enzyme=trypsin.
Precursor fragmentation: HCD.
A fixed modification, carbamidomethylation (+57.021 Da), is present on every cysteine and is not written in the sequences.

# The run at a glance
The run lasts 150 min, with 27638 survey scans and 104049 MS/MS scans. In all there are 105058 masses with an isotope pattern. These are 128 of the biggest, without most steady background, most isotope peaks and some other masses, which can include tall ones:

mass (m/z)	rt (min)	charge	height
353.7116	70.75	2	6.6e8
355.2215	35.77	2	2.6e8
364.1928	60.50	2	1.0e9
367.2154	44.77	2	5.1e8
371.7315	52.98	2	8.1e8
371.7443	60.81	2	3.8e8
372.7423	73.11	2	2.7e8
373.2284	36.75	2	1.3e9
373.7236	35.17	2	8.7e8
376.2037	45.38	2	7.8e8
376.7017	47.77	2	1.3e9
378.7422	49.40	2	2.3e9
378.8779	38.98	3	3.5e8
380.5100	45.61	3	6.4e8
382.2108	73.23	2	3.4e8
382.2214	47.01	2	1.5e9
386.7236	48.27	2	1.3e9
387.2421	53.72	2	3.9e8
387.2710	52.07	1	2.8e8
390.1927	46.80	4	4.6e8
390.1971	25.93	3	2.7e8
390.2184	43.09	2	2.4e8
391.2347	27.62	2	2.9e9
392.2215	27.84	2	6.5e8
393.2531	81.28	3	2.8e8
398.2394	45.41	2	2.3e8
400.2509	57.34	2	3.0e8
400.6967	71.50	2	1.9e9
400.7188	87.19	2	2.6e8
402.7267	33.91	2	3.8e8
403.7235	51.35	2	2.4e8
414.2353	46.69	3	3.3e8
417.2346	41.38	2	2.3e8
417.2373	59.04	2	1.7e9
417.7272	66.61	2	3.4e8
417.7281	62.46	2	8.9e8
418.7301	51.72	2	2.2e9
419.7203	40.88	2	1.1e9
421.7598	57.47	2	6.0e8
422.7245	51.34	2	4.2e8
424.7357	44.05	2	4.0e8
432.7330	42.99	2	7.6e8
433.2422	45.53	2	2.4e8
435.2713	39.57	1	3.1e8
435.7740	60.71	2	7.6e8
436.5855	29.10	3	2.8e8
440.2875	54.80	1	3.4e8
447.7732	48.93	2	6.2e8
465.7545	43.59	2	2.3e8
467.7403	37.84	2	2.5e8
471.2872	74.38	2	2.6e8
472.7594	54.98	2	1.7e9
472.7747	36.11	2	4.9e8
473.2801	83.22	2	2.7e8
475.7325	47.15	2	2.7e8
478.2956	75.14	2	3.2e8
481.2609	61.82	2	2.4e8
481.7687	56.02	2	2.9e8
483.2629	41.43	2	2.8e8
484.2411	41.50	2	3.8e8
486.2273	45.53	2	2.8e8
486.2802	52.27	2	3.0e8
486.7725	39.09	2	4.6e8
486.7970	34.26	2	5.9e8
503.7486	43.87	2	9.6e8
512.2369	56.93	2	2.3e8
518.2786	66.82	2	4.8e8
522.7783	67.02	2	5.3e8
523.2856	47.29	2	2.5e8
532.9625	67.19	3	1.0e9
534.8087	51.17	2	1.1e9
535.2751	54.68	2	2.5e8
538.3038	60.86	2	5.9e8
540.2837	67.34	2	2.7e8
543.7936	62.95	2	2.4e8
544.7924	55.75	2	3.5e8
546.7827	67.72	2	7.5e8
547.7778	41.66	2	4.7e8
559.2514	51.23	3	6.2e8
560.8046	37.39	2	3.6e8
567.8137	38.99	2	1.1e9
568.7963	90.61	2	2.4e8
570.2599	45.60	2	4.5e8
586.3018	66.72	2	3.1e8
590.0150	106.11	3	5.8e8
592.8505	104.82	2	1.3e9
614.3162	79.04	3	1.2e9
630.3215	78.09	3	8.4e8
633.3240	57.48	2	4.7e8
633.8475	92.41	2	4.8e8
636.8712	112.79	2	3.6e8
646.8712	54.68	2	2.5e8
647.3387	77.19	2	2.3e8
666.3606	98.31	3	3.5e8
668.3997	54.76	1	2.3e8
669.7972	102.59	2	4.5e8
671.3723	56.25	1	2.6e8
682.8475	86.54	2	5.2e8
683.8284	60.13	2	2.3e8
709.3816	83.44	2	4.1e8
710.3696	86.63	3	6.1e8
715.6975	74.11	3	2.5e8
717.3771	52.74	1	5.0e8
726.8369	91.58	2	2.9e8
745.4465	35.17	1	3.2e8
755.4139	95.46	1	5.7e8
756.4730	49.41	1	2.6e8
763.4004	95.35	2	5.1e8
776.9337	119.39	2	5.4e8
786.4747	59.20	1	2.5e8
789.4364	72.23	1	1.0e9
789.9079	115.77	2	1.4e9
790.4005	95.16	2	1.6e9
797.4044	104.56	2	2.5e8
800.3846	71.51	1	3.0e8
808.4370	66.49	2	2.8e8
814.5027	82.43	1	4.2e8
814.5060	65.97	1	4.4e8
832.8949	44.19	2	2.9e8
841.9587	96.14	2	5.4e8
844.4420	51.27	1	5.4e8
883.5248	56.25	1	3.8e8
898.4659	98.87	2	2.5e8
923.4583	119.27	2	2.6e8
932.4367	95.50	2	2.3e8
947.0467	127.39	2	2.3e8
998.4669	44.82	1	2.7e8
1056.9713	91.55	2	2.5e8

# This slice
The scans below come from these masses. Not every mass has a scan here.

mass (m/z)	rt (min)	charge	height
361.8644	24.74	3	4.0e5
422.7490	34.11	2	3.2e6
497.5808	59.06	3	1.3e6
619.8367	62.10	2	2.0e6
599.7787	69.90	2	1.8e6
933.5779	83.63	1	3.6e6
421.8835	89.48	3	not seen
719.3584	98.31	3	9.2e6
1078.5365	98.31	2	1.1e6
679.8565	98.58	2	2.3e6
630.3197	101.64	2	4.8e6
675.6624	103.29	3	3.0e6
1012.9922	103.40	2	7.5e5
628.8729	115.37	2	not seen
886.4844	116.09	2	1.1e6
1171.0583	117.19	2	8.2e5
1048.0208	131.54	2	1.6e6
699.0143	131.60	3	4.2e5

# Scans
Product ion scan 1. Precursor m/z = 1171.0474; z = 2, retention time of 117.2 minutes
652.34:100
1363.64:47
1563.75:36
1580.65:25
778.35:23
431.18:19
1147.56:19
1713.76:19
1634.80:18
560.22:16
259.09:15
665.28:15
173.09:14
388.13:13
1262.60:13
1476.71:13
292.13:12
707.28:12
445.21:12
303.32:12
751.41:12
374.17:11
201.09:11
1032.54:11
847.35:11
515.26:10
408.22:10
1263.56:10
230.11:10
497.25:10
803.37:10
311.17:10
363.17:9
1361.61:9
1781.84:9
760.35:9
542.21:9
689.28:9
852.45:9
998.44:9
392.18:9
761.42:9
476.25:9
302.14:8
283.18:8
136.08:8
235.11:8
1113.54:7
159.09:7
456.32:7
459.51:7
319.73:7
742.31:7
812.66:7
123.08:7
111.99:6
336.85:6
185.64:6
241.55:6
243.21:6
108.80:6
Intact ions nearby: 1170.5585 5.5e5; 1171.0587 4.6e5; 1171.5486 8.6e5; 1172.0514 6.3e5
Proposed peptide: TAEEEFASITDDRDPGLQYAL (confidence 99%)
Assigned peaks: 136.08: imm. Y; 173.09: b2; 302.14: b3; 363.17: internal-QYA; 388.13: internal-EEE; 431.18: b4; 476.25: y4-H2O; 542.21: b5-H2O; 560.22: b5; 689.28: b6-H2O; 707.28: b6; 761.42: y7; 847.35: b8-H2O; 1032.54: y9; 1147.56: y10; 1262.60: y11; 1363.64: y12; 1476.71: y13; 1563.75: y14; 1580.65: b14; 1634.80: y15; 1781.84: y16

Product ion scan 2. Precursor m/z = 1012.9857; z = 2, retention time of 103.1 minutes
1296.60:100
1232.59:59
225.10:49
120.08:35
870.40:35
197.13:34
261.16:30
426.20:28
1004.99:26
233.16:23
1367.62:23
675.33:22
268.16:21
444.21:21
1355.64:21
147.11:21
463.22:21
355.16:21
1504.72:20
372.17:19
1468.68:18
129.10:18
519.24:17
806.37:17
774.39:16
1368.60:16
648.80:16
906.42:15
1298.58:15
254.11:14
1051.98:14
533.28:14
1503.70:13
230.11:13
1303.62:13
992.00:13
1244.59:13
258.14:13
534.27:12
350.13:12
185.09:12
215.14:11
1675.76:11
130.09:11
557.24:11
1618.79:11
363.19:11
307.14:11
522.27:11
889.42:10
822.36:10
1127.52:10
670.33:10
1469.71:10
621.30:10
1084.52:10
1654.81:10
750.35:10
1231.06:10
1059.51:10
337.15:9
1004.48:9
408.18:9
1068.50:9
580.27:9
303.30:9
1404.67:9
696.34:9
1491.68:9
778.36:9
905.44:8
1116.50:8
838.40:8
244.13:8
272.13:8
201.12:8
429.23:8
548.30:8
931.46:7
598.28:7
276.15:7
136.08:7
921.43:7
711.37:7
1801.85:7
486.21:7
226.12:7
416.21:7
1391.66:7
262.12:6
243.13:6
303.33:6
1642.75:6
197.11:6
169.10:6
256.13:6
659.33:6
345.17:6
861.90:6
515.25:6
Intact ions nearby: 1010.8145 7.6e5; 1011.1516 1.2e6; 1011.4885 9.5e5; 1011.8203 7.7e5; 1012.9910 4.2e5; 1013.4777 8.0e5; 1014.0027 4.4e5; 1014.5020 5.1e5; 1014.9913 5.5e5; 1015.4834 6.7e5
Proposed peptide: SHFNALYDTLLESNLCK (confidence 99%)
Assigned peaks: 120.08: imm. F; 129.10: y1-H2O; 130.09: y1-NH3; 136.08: imm. Y; 147.11: y1; 225.10: b2; 307.14: y2; 372.17: b3; 486.21: b4; 534.27: y4; 557.24: b5; 621.30: y5; 670.33: b6; 750.35: y6; 1004.48: parent-NH3++; 1355.64: y11; 1404.67: b12

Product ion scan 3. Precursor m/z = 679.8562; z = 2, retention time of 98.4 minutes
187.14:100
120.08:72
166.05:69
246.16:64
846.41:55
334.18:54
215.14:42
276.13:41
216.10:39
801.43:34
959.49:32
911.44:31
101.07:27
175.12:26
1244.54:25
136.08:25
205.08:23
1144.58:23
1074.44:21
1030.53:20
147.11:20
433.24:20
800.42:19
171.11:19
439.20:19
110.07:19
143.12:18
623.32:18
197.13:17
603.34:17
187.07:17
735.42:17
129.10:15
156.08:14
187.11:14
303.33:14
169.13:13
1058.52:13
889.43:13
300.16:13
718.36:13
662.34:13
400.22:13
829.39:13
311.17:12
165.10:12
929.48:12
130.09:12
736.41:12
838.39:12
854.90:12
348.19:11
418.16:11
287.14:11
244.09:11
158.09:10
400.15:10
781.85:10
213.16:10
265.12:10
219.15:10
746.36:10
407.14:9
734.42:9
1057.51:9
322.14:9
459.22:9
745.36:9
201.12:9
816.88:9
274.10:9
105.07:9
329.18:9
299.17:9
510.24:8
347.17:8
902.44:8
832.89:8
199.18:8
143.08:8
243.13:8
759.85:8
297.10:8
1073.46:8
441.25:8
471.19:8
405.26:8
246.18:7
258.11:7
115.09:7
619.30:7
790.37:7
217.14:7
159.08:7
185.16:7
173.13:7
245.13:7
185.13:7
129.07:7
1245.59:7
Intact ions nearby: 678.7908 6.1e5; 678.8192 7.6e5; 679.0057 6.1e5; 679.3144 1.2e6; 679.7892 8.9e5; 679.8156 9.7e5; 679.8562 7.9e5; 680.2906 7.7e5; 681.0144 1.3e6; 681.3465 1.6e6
Proposed peptide: LTNAIQDWIER (confidence 99%)
Assigned peaks: 101.07: imm. Q; 158.09: y1-NH3; 175.12: y1; 187.14: a2; 197.13: b2-H2O; 215.14: b2; 287.14: y2-NH3; 299.17: internal-NAI; 311.17: b3-H2O; 329.18: b3; 400.22: b4; 603.34: y4; 623.32: y10++; 718.36: y5; 829.39: y6-NH3; 846.41: y6; 959.49: y7; 1030.53: y8; 1144.58: y9

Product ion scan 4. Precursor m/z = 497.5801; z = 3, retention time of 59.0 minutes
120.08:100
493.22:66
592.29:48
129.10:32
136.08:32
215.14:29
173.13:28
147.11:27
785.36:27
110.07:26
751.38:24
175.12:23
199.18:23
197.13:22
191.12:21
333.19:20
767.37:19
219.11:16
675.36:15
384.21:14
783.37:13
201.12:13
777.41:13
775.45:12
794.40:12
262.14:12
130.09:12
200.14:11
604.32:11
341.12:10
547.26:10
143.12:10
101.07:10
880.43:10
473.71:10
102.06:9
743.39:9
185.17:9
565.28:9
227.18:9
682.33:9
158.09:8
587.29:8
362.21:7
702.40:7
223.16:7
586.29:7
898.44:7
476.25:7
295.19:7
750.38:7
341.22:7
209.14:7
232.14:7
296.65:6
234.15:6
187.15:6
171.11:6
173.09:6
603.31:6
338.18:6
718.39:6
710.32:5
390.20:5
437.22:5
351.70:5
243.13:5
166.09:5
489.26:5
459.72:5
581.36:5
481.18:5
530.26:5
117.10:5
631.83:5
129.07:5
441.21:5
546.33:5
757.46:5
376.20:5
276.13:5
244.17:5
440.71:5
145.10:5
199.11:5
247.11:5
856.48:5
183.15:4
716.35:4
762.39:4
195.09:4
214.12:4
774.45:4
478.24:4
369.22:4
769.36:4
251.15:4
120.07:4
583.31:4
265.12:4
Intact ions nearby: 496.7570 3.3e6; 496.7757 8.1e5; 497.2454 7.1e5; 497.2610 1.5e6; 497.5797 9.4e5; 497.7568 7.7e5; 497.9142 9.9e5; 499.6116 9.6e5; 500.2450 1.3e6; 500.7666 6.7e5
Proposed peptide: EIGHGAYGIVCSAR selected as M+1 (confidence 99%)
Assigned peaks: 102.06: a1; 110.07: imm. H; 136.08: imm. Y; 158.09: y1-NH3; 175.12: y1; 215.14: a2; 219.11: b4++; 243.13: b2; 247.11: y4++; 296.65: y5++; 333.19: y3; 437.22: b4; 493.22: y4; 547.26: b6-H2O; 565.28: b6; 592.29: y5; 710.32: b7-H2O; 762.39: y7; 785.36: b8; 880.43: b9-H2O; 898.44: b9

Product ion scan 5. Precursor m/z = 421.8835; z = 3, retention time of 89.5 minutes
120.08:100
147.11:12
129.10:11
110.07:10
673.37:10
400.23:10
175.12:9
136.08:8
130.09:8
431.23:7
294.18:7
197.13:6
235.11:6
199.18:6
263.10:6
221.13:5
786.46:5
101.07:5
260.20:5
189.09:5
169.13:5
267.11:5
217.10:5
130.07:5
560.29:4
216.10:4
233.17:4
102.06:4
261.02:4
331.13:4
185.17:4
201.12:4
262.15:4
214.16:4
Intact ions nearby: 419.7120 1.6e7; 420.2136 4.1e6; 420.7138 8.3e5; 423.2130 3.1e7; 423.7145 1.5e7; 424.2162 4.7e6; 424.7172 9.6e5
Proposed peptide: FDTNLLEHFK (confidence 99%)
Assigned peaks: 102.06: imm. E; 110.07: imm. H; 120.08: imm. F; 129.10: y1-H2O; 130.09: y1-NH3; 147.11: y1; 216.10: internal-TN; 235.11: a2; 263.10: b2; 267.11: internal-EH; 294.18: y2; 431.23: y3; 560.29: y4; 673.37: y5; 786.46: y6

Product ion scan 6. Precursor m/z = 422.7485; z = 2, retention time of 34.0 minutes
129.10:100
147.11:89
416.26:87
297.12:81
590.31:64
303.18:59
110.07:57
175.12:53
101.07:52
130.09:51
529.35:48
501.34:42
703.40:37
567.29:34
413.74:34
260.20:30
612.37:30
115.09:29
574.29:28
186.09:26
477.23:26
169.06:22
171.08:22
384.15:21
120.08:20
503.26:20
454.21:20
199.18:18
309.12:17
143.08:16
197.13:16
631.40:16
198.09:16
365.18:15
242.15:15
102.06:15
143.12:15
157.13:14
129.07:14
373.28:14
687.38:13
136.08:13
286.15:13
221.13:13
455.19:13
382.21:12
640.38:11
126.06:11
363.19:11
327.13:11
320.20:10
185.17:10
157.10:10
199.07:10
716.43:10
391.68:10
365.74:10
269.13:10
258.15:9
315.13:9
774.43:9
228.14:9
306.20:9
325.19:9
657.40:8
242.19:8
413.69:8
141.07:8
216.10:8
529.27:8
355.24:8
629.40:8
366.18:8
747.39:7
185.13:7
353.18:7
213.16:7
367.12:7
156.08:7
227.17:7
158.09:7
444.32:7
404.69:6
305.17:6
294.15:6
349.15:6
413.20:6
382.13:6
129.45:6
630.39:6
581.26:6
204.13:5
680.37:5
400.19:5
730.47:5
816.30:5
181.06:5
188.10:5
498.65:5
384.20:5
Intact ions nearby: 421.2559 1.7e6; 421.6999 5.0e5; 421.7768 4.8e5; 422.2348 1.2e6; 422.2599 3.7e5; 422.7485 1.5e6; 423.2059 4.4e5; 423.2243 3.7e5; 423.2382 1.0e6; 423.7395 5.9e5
Proposed peptide: QSQGALLK (confidence 99%)
Assigned peaks: 101.07: a1; 129.10: y1-H2O; 130.09: y1-NH3; 147.11: y1; 188.10: a2; 198.09: b2-H2O; 199.07: b2-NH3; 216.10: b2; 242.15: internal-GAL; 242.19: y2-H2O; 260.20: y2; 327.13: b3-NH3; 355.24: internal-GALL; 373.28: y3; 384.15: b4-NH3; 413.74: parent-H2O++; 444.32: y4; 454.21: b5-H2O; 455.19: b5-NH3; 501.34: y5; 567.29: b6-H2O; 612.37: y6-NH3; 629.40: y6; 680.37: b7-H2O; 716.43: y7

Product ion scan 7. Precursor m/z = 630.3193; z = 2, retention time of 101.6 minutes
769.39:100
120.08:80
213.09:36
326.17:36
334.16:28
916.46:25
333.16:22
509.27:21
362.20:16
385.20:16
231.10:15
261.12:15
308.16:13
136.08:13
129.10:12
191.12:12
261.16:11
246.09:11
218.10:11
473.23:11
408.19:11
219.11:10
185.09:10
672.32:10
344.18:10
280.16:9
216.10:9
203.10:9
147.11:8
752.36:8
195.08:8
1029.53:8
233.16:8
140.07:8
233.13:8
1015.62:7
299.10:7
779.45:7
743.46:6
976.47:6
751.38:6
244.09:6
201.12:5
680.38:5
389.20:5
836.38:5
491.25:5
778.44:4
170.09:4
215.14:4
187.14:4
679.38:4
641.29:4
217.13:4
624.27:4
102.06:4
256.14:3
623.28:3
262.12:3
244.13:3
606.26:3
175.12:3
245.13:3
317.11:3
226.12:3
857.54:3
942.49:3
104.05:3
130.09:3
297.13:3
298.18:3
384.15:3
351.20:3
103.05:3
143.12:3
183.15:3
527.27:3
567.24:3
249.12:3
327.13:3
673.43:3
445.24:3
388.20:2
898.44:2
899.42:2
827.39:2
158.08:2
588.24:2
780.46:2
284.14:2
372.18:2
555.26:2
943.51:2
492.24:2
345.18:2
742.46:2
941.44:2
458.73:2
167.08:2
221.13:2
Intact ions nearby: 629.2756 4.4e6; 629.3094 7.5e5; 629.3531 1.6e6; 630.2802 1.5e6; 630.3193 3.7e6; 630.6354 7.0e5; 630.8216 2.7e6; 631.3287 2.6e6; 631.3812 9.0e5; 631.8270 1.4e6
Proposed peptide: ETLFPYFTNK (confidence 99%)
Assigned peaks: 102.06: a1; 120.08: imm. F; 129.10: y1-H2O; 130.09: y1-NH3; 136.08: imm. Y; 147.11: y1; 187.14: internal-TL-CO; 203.10: a2; 213.09: b2-H2O; 215.14: internal-TL; 216.10: internal-TN; 217.13: internal-FP-CO; 221.13: internal-FT-CO; 231.10: b2; 233.13: internal-PY-CO; 244.13: y2-NH3; 245.13: internal-FP; 249.12: internal-FT; 261.12: internal-PY; 261.16: y2; 326.17: b3-H2O; 344.18: b3; 345.18: y3-NH3; 362.20: y3; 385.20: y6++; 408.19: internal-FPY; 458.73: y7++; 473.23: b4-H2O; 491.25: b4; 492.24: y4-NH3; 509.27: y4; 555.26: internal-FPYF; 623.28: internal-PYFTN; 672.32: y5; 751.38: y6-H2O; 752.36: y6-NH3; 769.39: y6; 898.44: b7; 899.42: y7-NH3; 916.46: y7; 1029.53: y8

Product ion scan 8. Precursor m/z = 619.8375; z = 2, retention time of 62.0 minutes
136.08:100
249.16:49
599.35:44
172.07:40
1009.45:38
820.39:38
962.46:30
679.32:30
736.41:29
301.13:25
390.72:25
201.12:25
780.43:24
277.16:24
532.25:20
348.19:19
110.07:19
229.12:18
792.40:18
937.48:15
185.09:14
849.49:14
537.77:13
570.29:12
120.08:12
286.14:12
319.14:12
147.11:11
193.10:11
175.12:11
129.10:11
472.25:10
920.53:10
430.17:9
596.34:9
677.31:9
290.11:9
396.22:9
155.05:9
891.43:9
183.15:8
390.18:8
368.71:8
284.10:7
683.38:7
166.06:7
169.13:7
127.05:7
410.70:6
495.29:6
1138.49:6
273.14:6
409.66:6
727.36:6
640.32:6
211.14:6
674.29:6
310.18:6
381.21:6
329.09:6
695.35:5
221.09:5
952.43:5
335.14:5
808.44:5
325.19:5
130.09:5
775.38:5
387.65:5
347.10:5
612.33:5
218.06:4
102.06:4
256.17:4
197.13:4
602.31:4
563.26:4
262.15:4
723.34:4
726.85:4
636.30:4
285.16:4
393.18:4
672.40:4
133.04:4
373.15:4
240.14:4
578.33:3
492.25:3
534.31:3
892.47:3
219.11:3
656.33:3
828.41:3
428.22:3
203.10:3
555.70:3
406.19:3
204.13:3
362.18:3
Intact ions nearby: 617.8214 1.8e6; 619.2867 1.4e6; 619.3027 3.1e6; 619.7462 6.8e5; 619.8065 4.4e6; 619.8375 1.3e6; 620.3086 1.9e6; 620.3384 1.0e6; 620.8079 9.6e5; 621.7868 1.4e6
Proposed peptide: GNFALHPEVVR (confidence 99%)
Assigned peaks: 102.06: imm. E; 110.07: imm. H; 120.08: imm. F; 155.05: b2-NH3; 172.07: b2; 175.12: y1; 301.13: b3-H2O; 319.14: b3; 362.18: a4; 368.71: y6++; 373.15: b4-NH3; 390.18: b4; 534.31: y9++; 599.35: y5; 612.33: a6; 640.32: b6; 736.41: y6; 849.49: y7; 920.53: y8

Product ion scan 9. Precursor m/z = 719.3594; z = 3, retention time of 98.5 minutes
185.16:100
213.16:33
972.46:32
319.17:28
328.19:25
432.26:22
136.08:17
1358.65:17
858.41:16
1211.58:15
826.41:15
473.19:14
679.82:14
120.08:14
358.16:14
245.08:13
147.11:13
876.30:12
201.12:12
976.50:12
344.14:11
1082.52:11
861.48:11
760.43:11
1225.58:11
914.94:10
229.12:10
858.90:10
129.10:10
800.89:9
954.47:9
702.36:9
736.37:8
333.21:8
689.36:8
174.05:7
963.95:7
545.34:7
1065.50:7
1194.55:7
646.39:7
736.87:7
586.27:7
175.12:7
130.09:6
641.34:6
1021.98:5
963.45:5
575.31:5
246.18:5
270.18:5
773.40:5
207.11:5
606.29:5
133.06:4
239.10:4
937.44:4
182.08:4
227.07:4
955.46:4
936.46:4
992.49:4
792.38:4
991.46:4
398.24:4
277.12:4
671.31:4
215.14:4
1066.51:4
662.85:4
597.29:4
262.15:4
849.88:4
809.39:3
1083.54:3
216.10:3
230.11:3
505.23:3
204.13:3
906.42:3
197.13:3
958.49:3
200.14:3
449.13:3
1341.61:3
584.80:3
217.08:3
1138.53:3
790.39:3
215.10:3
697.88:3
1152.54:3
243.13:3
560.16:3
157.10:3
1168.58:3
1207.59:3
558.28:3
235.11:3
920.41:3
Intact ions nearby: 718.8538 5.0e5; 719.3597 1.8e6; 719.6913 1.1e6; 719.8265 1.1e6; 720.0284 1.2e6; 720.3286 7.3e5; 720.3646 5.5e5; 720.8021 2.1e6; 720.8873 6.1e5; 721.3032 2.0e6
Proposed peptide: LVDLDELFEQQHNNQSVK (confidence 99%)
Assigned peaks: 120.08: imm. F; 129.10: y1-H2O; 130.09: y1-NH3; 147.11: y1; 185.16: a2; 201.12: internal-DL-CO; 213.16: b2; 215.10: internal-VD; 215.14: internal-EL-CO; 216.10: internal-QS; 217.08: internal-DE-CO; 227.07: internal-DE-H2O; 229.12: internal-DL; 243.13: internal-EL; 245.08: internal-DE; 246.18: y2; 277.12: internal-FE; 328.19: b3; 333.21: y3; 344.14: internal-DLD; 358.16: internal-LDE; 473.19: internal-DLDE; 505.23: internal-DELF; 558.28: y5-NH3; 575.31: y5; 597.29: y10-H2O++; 606.29: y10++; 671.31: y11-NH3++; 679.82: y11++; 689.36: y6; 736.37: y12++; 792.38: y13-NH3++; 800.89: y13++; 809.39: y7-NH3; 826.41: y7; 849.88: y14-NH3++; 858.41: y14++; 906.42: y15-NH3++; 914.94: y15++; 936.46: y8-H2O; 937.44: y8-NH3; 954.47: y8; 963.45: y16-H2O++; 963.95: y16-NH3++; 972.46: y16++; 1021.98: y17++; 1065.50: y9-NH3; 1082.52: y9; 1194.55: y10-NH3; 1211.58: y10; 1341.61: y11-NH3; 1358.65: y11

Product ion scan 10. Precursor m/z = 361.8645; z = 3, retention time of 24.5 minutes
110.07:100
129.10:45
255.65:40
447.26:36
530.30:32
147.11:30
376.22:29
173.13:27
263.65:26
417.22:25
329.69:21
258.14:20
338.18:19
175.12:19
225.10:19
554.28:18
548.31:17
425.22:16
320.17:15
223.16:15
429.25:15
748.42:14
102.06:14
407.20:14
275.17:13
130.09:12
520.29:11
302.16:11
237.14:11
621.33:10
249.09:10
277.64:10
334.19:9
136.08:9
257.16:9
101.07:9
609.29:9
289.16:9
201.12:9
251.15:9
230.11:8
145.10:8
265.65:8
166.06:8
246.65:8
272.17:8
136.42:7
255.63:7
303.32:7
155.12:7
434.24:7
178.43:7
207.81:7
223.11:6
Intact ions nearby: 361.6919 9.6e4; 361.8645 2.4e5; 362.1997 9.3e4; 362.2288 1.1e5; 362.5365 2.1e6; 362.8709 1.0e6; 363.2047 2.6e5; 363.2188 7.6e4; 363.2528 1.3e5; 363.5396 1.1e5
Proposed peptide: RYPHLQNR (confidence 99%)
Assigned peaks: 101.07: imm. Q; 110.07: imm. H; 136.08: imm. Y; 175.12: y1; 265.65: y4++; 277.64: b4++; 289.16: y2; 302.16: b2-H2O; 320.17: b2; 334.19: b5++; 417.22: b3; 530.30: y4; 554.28: b4

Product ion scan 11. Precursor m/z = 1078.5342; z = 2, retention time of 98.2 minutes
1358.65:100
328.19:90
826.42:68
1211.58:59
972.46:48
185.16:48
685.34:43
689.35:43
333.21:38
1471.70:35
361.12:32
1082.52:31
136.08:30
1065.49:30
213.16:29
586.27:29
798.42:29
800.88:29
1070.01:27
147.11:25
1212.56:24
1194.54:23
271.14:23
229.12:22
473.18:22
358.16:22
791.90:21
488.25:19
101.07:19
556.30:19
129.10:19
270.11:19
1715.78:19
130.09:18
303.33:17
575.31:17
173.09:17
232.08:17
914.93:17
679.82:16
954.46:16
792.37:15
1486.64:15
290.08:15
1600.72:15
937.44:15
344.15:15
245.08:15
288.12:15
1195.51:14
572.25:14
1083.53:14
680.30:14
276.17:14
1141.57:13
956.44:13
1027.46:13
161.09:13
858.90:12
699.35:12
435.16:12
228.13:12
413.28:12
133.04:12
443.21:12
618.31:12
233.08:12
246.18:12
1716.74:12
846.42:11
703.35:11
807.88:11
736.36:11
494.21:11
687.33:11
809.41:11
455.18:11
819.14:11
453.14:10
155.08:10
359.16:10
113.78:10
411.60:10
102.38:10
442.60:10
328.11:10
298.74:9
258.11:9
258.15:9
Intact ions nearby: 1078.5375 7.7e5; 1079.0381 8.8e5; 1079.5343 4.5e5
Same neutral mass as scan 9, at another charge and at about the same time. Recurring here: scan 9's y9, y10, y11, y11++, y12++, y13++, y15++ and y16++.
Proposed peptide: LVDLDELFEQQHNNQSVK (confidence 99%)
Assigned peaks: 101.07: imm. Q; 129.10: y1-H2O; 130.09: y1-NH3; 147.11: y1; 185.16: a2; 213.16: b2; 229.12: internal-DL; 245.08: internal-DE; 246.18: y2; 258.11: internal-EQ; 328.19: b3; 333.21: y3; 344.15: internal-DLD; 358.16: internal-LDE; 473.18: internal-DLDE; 494.21: internal-QHNN; 556.30: b5; 575.31: y5; 679.82: y11++; 685.34: b6; 689.35: y6; 736.36: y12++; 791.90: y13-H2O++; 792.37: y13-NH3++; 798.42: b7; 800.88: y13++; 826.42: y7; 914.93: y15++; 937.44: y8-NH3; 954.46: y8; 972.46: y16++; 1065.49: y9-NH3; 1070.01: parent-NH3++; 1082.52: y9; 1194.54: y10-NH3; 1211.58: y10; 1358.65: y11; 1715.78: y14

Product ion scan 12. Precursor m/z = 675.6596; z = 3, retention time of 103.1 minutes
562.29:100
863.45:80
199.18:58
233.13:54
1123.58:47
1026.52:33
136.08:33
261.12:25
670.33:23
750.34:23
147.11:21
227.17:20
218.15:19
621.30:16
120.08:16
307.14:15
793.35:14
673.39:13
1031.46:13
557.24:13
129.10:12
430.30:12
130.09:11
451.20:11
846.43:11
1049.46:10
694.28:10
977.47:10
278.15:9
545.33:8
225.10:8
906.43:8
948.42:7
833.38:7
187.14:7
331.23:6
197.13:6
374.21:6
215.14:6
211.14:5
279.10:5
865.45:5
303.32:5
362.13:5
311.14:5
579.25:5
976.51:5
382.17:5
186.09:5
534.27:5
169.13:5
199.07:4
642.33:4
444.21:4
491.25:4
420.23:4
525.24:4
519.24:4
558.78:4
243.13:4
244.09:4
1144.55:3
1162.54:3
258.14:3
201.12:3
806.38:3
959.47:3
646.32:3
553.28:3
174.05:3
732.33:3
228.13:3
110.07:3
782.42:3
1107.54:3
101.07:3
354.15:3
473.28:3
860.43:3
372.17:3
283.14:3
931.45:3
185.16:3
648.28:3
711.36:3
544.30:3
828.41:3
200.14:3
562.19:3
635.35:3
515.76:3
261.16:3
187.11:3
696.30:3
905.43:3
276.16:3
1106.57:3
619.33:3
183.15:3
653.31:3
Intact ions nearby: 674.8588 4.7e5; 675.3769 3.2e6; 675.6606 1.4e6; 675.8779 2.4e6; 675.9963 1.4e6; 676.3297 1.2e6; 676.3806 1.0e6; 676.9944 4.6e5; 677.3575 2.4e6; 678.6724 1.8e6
Same neutral mass as scan 2, at another charge and at about the same time. Recurring here: that scan's b3, b5, b6, y1, y2, y4, y5 and y6.
Proposed peptide: SHFNALYDTLLESNLCK (confidence 99%)
Assigned peaks: 110.07: imm. H; 120.08: imm. F; 129.10: y1-H2O; 130.09: y1-NH3; 136.08: imm. Y; 147.11: y1; 225.10: b2; 307.14: y2; 372.17: b3; 420.23: y3; 444.21: internal-LESN; 525.24: b9++; 534.27: y4; 557.24: b5; 621.30: y5; 642.33: a6; 653.31: b6-NH3; 670.33: b6; 732.33: y6-H2O; 750.34: y6; 833.38: b7; 948.42: b8; 959.47: y8-NH3; 976.51: y8; 1031.46: b9-H2O; 1049.46: b9; 1144.55: b10-H2O; 1162.54: b10

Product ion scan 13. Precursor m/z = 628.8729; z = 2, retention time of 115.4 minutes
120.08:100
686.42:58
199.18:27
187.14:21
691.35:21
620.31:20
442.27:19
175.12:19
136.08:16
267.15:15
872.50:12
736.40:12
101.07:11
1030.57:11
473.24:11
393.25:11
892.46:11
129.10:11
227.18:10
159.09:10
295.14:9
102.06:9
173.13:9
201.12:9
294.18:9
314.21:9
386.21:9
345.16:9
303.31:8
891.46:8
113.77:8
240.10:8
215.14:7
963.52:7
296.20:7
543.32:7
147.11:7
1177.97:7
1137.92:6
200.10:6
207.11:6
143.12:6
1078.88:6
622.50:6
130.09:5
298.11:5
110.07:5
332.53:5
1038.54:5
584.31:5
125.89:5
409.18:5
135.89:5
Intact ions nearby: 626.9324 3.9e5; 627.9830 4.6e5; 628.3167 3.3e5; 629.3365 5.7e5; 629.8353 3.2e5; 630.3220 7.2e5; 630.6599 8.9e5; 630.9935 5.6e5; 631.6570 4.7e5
Proposed peptide: LLSAWPPVVFK (confidence 99%)
Assigned peaks: 120.08: imm. F; 129.10: y1-H2O; 130.09: y1-NH3; 147.11: y1; 159.09: imm. W; 173.13: internal-LS-CO; 199.18: a2; 201.12: internal-LS; 227.18: b2; 294.18: y2; 296.20: b3-H2O; 314.21: b3; 345.16: internal-SAW; 393.25: y3; 686.42: y6; 872.50: y7; 1030.57: y9

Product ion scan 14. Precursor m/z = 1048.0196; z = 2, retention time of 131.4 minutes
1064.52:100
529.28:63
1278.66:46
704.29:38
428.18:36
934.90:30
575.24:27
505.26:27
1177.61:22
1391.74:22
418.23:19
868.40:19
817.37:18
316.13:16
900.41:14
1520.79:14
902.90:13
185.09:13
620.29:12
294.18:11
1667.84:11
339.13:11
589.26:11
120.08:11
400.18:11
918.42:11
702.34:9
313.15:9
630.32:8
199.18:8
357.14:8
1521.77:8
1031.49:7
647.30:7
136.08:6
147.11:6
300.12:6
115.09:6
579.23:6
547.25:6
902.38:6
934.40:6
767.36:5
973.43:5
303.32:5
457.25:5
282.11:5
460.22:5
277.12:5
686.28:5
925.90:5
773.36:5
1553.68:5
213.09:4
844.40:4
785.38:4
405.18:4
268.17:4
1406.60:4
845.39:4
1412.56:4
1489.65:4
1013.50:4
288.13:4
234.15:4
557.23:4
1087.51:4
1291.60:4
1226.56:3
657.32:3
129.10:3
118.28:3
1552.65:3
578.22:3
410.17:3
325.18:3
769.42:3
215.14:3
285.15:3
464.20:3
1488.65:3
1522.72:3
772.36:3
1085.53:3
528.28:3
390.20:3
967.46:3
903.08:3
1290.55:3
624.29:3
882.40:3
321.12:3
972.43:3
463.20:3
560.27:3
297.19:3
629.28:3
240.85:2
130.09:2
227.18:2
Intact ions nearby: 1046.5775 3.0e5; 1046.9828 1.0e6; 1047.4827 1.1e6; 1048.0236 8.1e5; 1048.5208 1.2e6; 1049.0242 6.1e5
Proposed peptide: DPSGAFEITLPVTFDSPSSK (confidence 99%)
Assigned peaks: 120.08: imm. F; 129.10: y1-H2O; 130.09: y1-NH3; 147.11: y1; 185.09: a2; 213.09: b2; 215.14: internal-IT; 234.15: y2; 277.12: internal-FE; 282.11: b3-H2O; 300.12: b3; 313.15: internal-PSGA; 339.13: b4-H2O; 357.14: b4; 390.20: internal-FEI; 405.18: internal-GAFE; 410.17: b5-H2O; 418.23: y4; 428.18: b5; 460.22: internal-PSGAF; 505.26: y5; 547.25: a6; 557.23: b6-H2O; 560.27: internal-PVTFD; 575.24: b6; 589.26: internal-PSGAFE; 620.29: y6; 647.30: internal-PVTFDS; 686.28: b7-H2O; 704.29: b7; 767.36: y7; 817.37: b8; 868.40: y8; 900.41: b9-H2O; 918.42: b9; 967.46: y9; 1013.50: b10-H2O; 1031.49: b10; 1064.52: y10; 1177.61: y11; 1278.66: y12; 1391.74: y13; 1520.79: y14; 1667.84: y15

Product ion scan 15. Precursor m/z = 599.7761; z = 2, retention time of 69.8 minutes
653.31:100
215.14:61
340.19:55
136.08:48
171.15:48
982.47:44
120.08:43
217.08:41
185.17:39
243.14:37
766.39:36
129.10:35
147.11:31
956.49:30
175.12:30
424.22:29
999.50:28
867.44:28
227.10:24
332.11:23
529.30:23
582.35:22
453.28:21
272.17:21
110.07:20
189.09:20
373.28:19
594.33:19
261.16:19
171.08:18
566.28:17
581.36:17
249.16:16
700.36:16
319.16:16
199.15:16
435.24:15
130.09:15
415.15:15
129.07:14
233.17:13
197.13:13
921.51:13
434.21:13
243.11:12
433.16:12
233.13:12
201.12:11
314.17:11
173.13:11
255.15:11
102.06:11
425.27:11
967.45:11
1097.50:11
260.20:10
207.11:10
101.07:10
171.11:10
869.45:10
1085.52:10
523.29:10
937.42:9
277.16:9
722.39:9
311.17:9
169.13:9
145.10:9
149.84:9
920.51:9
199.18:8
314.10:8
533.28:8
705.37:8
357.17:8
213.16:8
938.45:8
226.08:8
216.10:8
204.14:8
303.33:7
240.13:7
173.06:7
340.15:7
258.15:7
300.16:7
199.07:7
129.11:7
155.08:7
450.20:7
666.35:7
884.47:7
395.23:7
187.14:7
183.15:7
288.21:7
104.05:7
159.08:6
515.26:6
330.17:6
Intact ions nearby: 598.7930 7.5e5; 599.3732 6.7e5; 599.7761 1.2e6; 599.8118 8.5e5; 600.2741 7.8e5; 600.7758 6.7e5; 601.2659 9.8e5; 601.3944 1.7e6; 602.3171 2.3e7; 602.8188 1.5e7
Proposed peptide: TDDTLSMYPR (confidence 99%)
Assigned peaks: 104.05: imm. M; 129.11: imm. R; 136.08: imm. Y; 175.12: y1; 189.09: a2; 199.07: b2-H2O; 217.08: b2; 255.15: y2-NH3; 272.17: y2; 314.10: b3-H2O; 330.17: internal-DTL; 332.11: b3; 415.15: b4-H2O; 435.24: y3; 566.28: y4; 653.31: y5; 766.39: y6; 867.44: y7; 982.47: y8; 1097.50: y9

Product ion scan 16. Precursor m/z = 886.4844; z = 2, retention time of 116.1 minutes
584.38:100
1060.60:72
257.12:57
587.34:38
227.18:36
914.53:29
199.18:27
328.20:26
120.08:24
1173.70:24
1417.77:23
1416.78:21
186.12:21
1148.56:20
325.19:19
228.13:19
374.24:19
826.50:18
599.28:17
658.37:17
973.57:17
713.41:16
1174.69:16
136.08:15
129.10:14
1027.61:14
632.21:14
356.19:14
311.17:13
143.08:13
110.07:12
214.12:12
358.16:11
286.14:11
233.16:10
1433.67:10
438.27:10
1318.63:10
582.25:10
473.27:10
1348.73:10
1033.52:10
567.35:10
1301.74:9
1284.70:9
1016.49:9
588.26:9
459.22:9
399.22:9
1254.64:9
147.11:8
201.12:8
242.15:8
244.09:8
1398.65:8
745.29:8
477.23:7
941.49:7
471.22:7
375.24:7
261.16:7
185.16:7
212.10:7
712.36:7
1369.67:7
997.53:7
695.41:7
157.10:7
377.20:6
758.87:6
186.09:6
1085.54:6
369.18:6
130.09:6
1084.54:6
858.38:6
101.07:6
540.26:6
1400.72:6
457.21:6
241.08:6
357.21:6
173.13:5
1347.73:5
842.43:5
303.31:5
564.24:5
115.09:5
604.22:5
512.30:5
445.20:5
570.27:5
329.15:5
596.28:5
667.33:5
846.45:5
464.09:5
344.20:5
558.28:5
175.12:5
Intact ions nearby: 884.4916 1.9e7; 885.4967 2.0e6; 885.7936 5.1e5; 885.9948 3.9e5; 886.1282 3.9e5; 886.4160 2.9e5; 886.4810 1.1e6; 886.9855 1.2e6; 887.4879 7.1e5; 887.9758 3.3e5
Proposed peptide: AANVDQISFLEPINLK (confidence 99%)
Assigned peaks: 101.07: imm. Q; 115.09: a2; 120.08: imm. F; 129.10: y1-H2O; 130.09: y1-NH3; 143.08: b2; 147.11: y1; 173.13: internal-IS-CO; 186.09: internal-AN; 186.12: internal-NV-CO; 201.12: internal-IS; 214.12: internal-NV; 228.13: internal-IN; 233.16: internal-FL-CO; 242.15: internal-QI; 244.09: internal-DQ; 257.12: b3; 261.16: internal-FL; 325.19: internal-PIN; 328.20: a4; 329.15: internal-NVD; 356.19: b4; 357.21: y3-NH3; 374.24: y3; 438.27: internal-PINL; 471.22: b5; 567.35: y5-NH3; 582.25: b6-NH3; 584.38: y5; 587.34: y10++; 599.28: b6; 695.41: y6-H2O; 712.36: b7; 713.41: y6; 826.50: y7; 973.57: y8; 1060.60: y9; 1173.70: y10; 1284.70: y11-NH3; 1301.74: y11; 1416.78: y12; 1417.77: y12 iso1

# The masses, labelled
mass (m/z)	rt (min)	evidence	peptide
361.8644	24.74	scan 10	RYPHLQNR
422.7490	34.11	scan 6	QSQGALLK
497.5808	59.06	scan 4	EIGHGAYGIVCSAR selected as M+1
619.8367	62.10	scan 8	GNFALHPEVVR
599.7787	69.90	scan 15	TDDTLSMYPR
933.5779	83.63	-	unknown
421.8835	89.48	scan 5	FDTNLLEHFK
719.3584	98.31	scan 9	LVDLDELFEQQHNNQSVK
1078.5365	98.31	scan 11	LVDLDELFEQQHNNQSVK
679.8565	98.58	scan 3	LTNAIQDWIER
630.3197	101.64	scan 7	ETLFPYFTNK
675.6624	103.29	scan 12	SHFNALYDTLLESNLCK
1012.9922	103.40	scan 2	SHFNALYDTLLESNLCK
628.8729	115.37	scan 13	LLSAWPPVVFK
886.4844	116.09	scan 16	AANVDQISFLEPINLK
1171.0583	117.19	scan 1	TAEEEFASITDDRDPGLQYAL
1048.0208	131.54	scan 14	DPSGAFEITLPVTFDSPSSK
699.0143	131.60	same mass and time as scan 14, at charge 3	DPSGAFEITLPVTFDSPSSK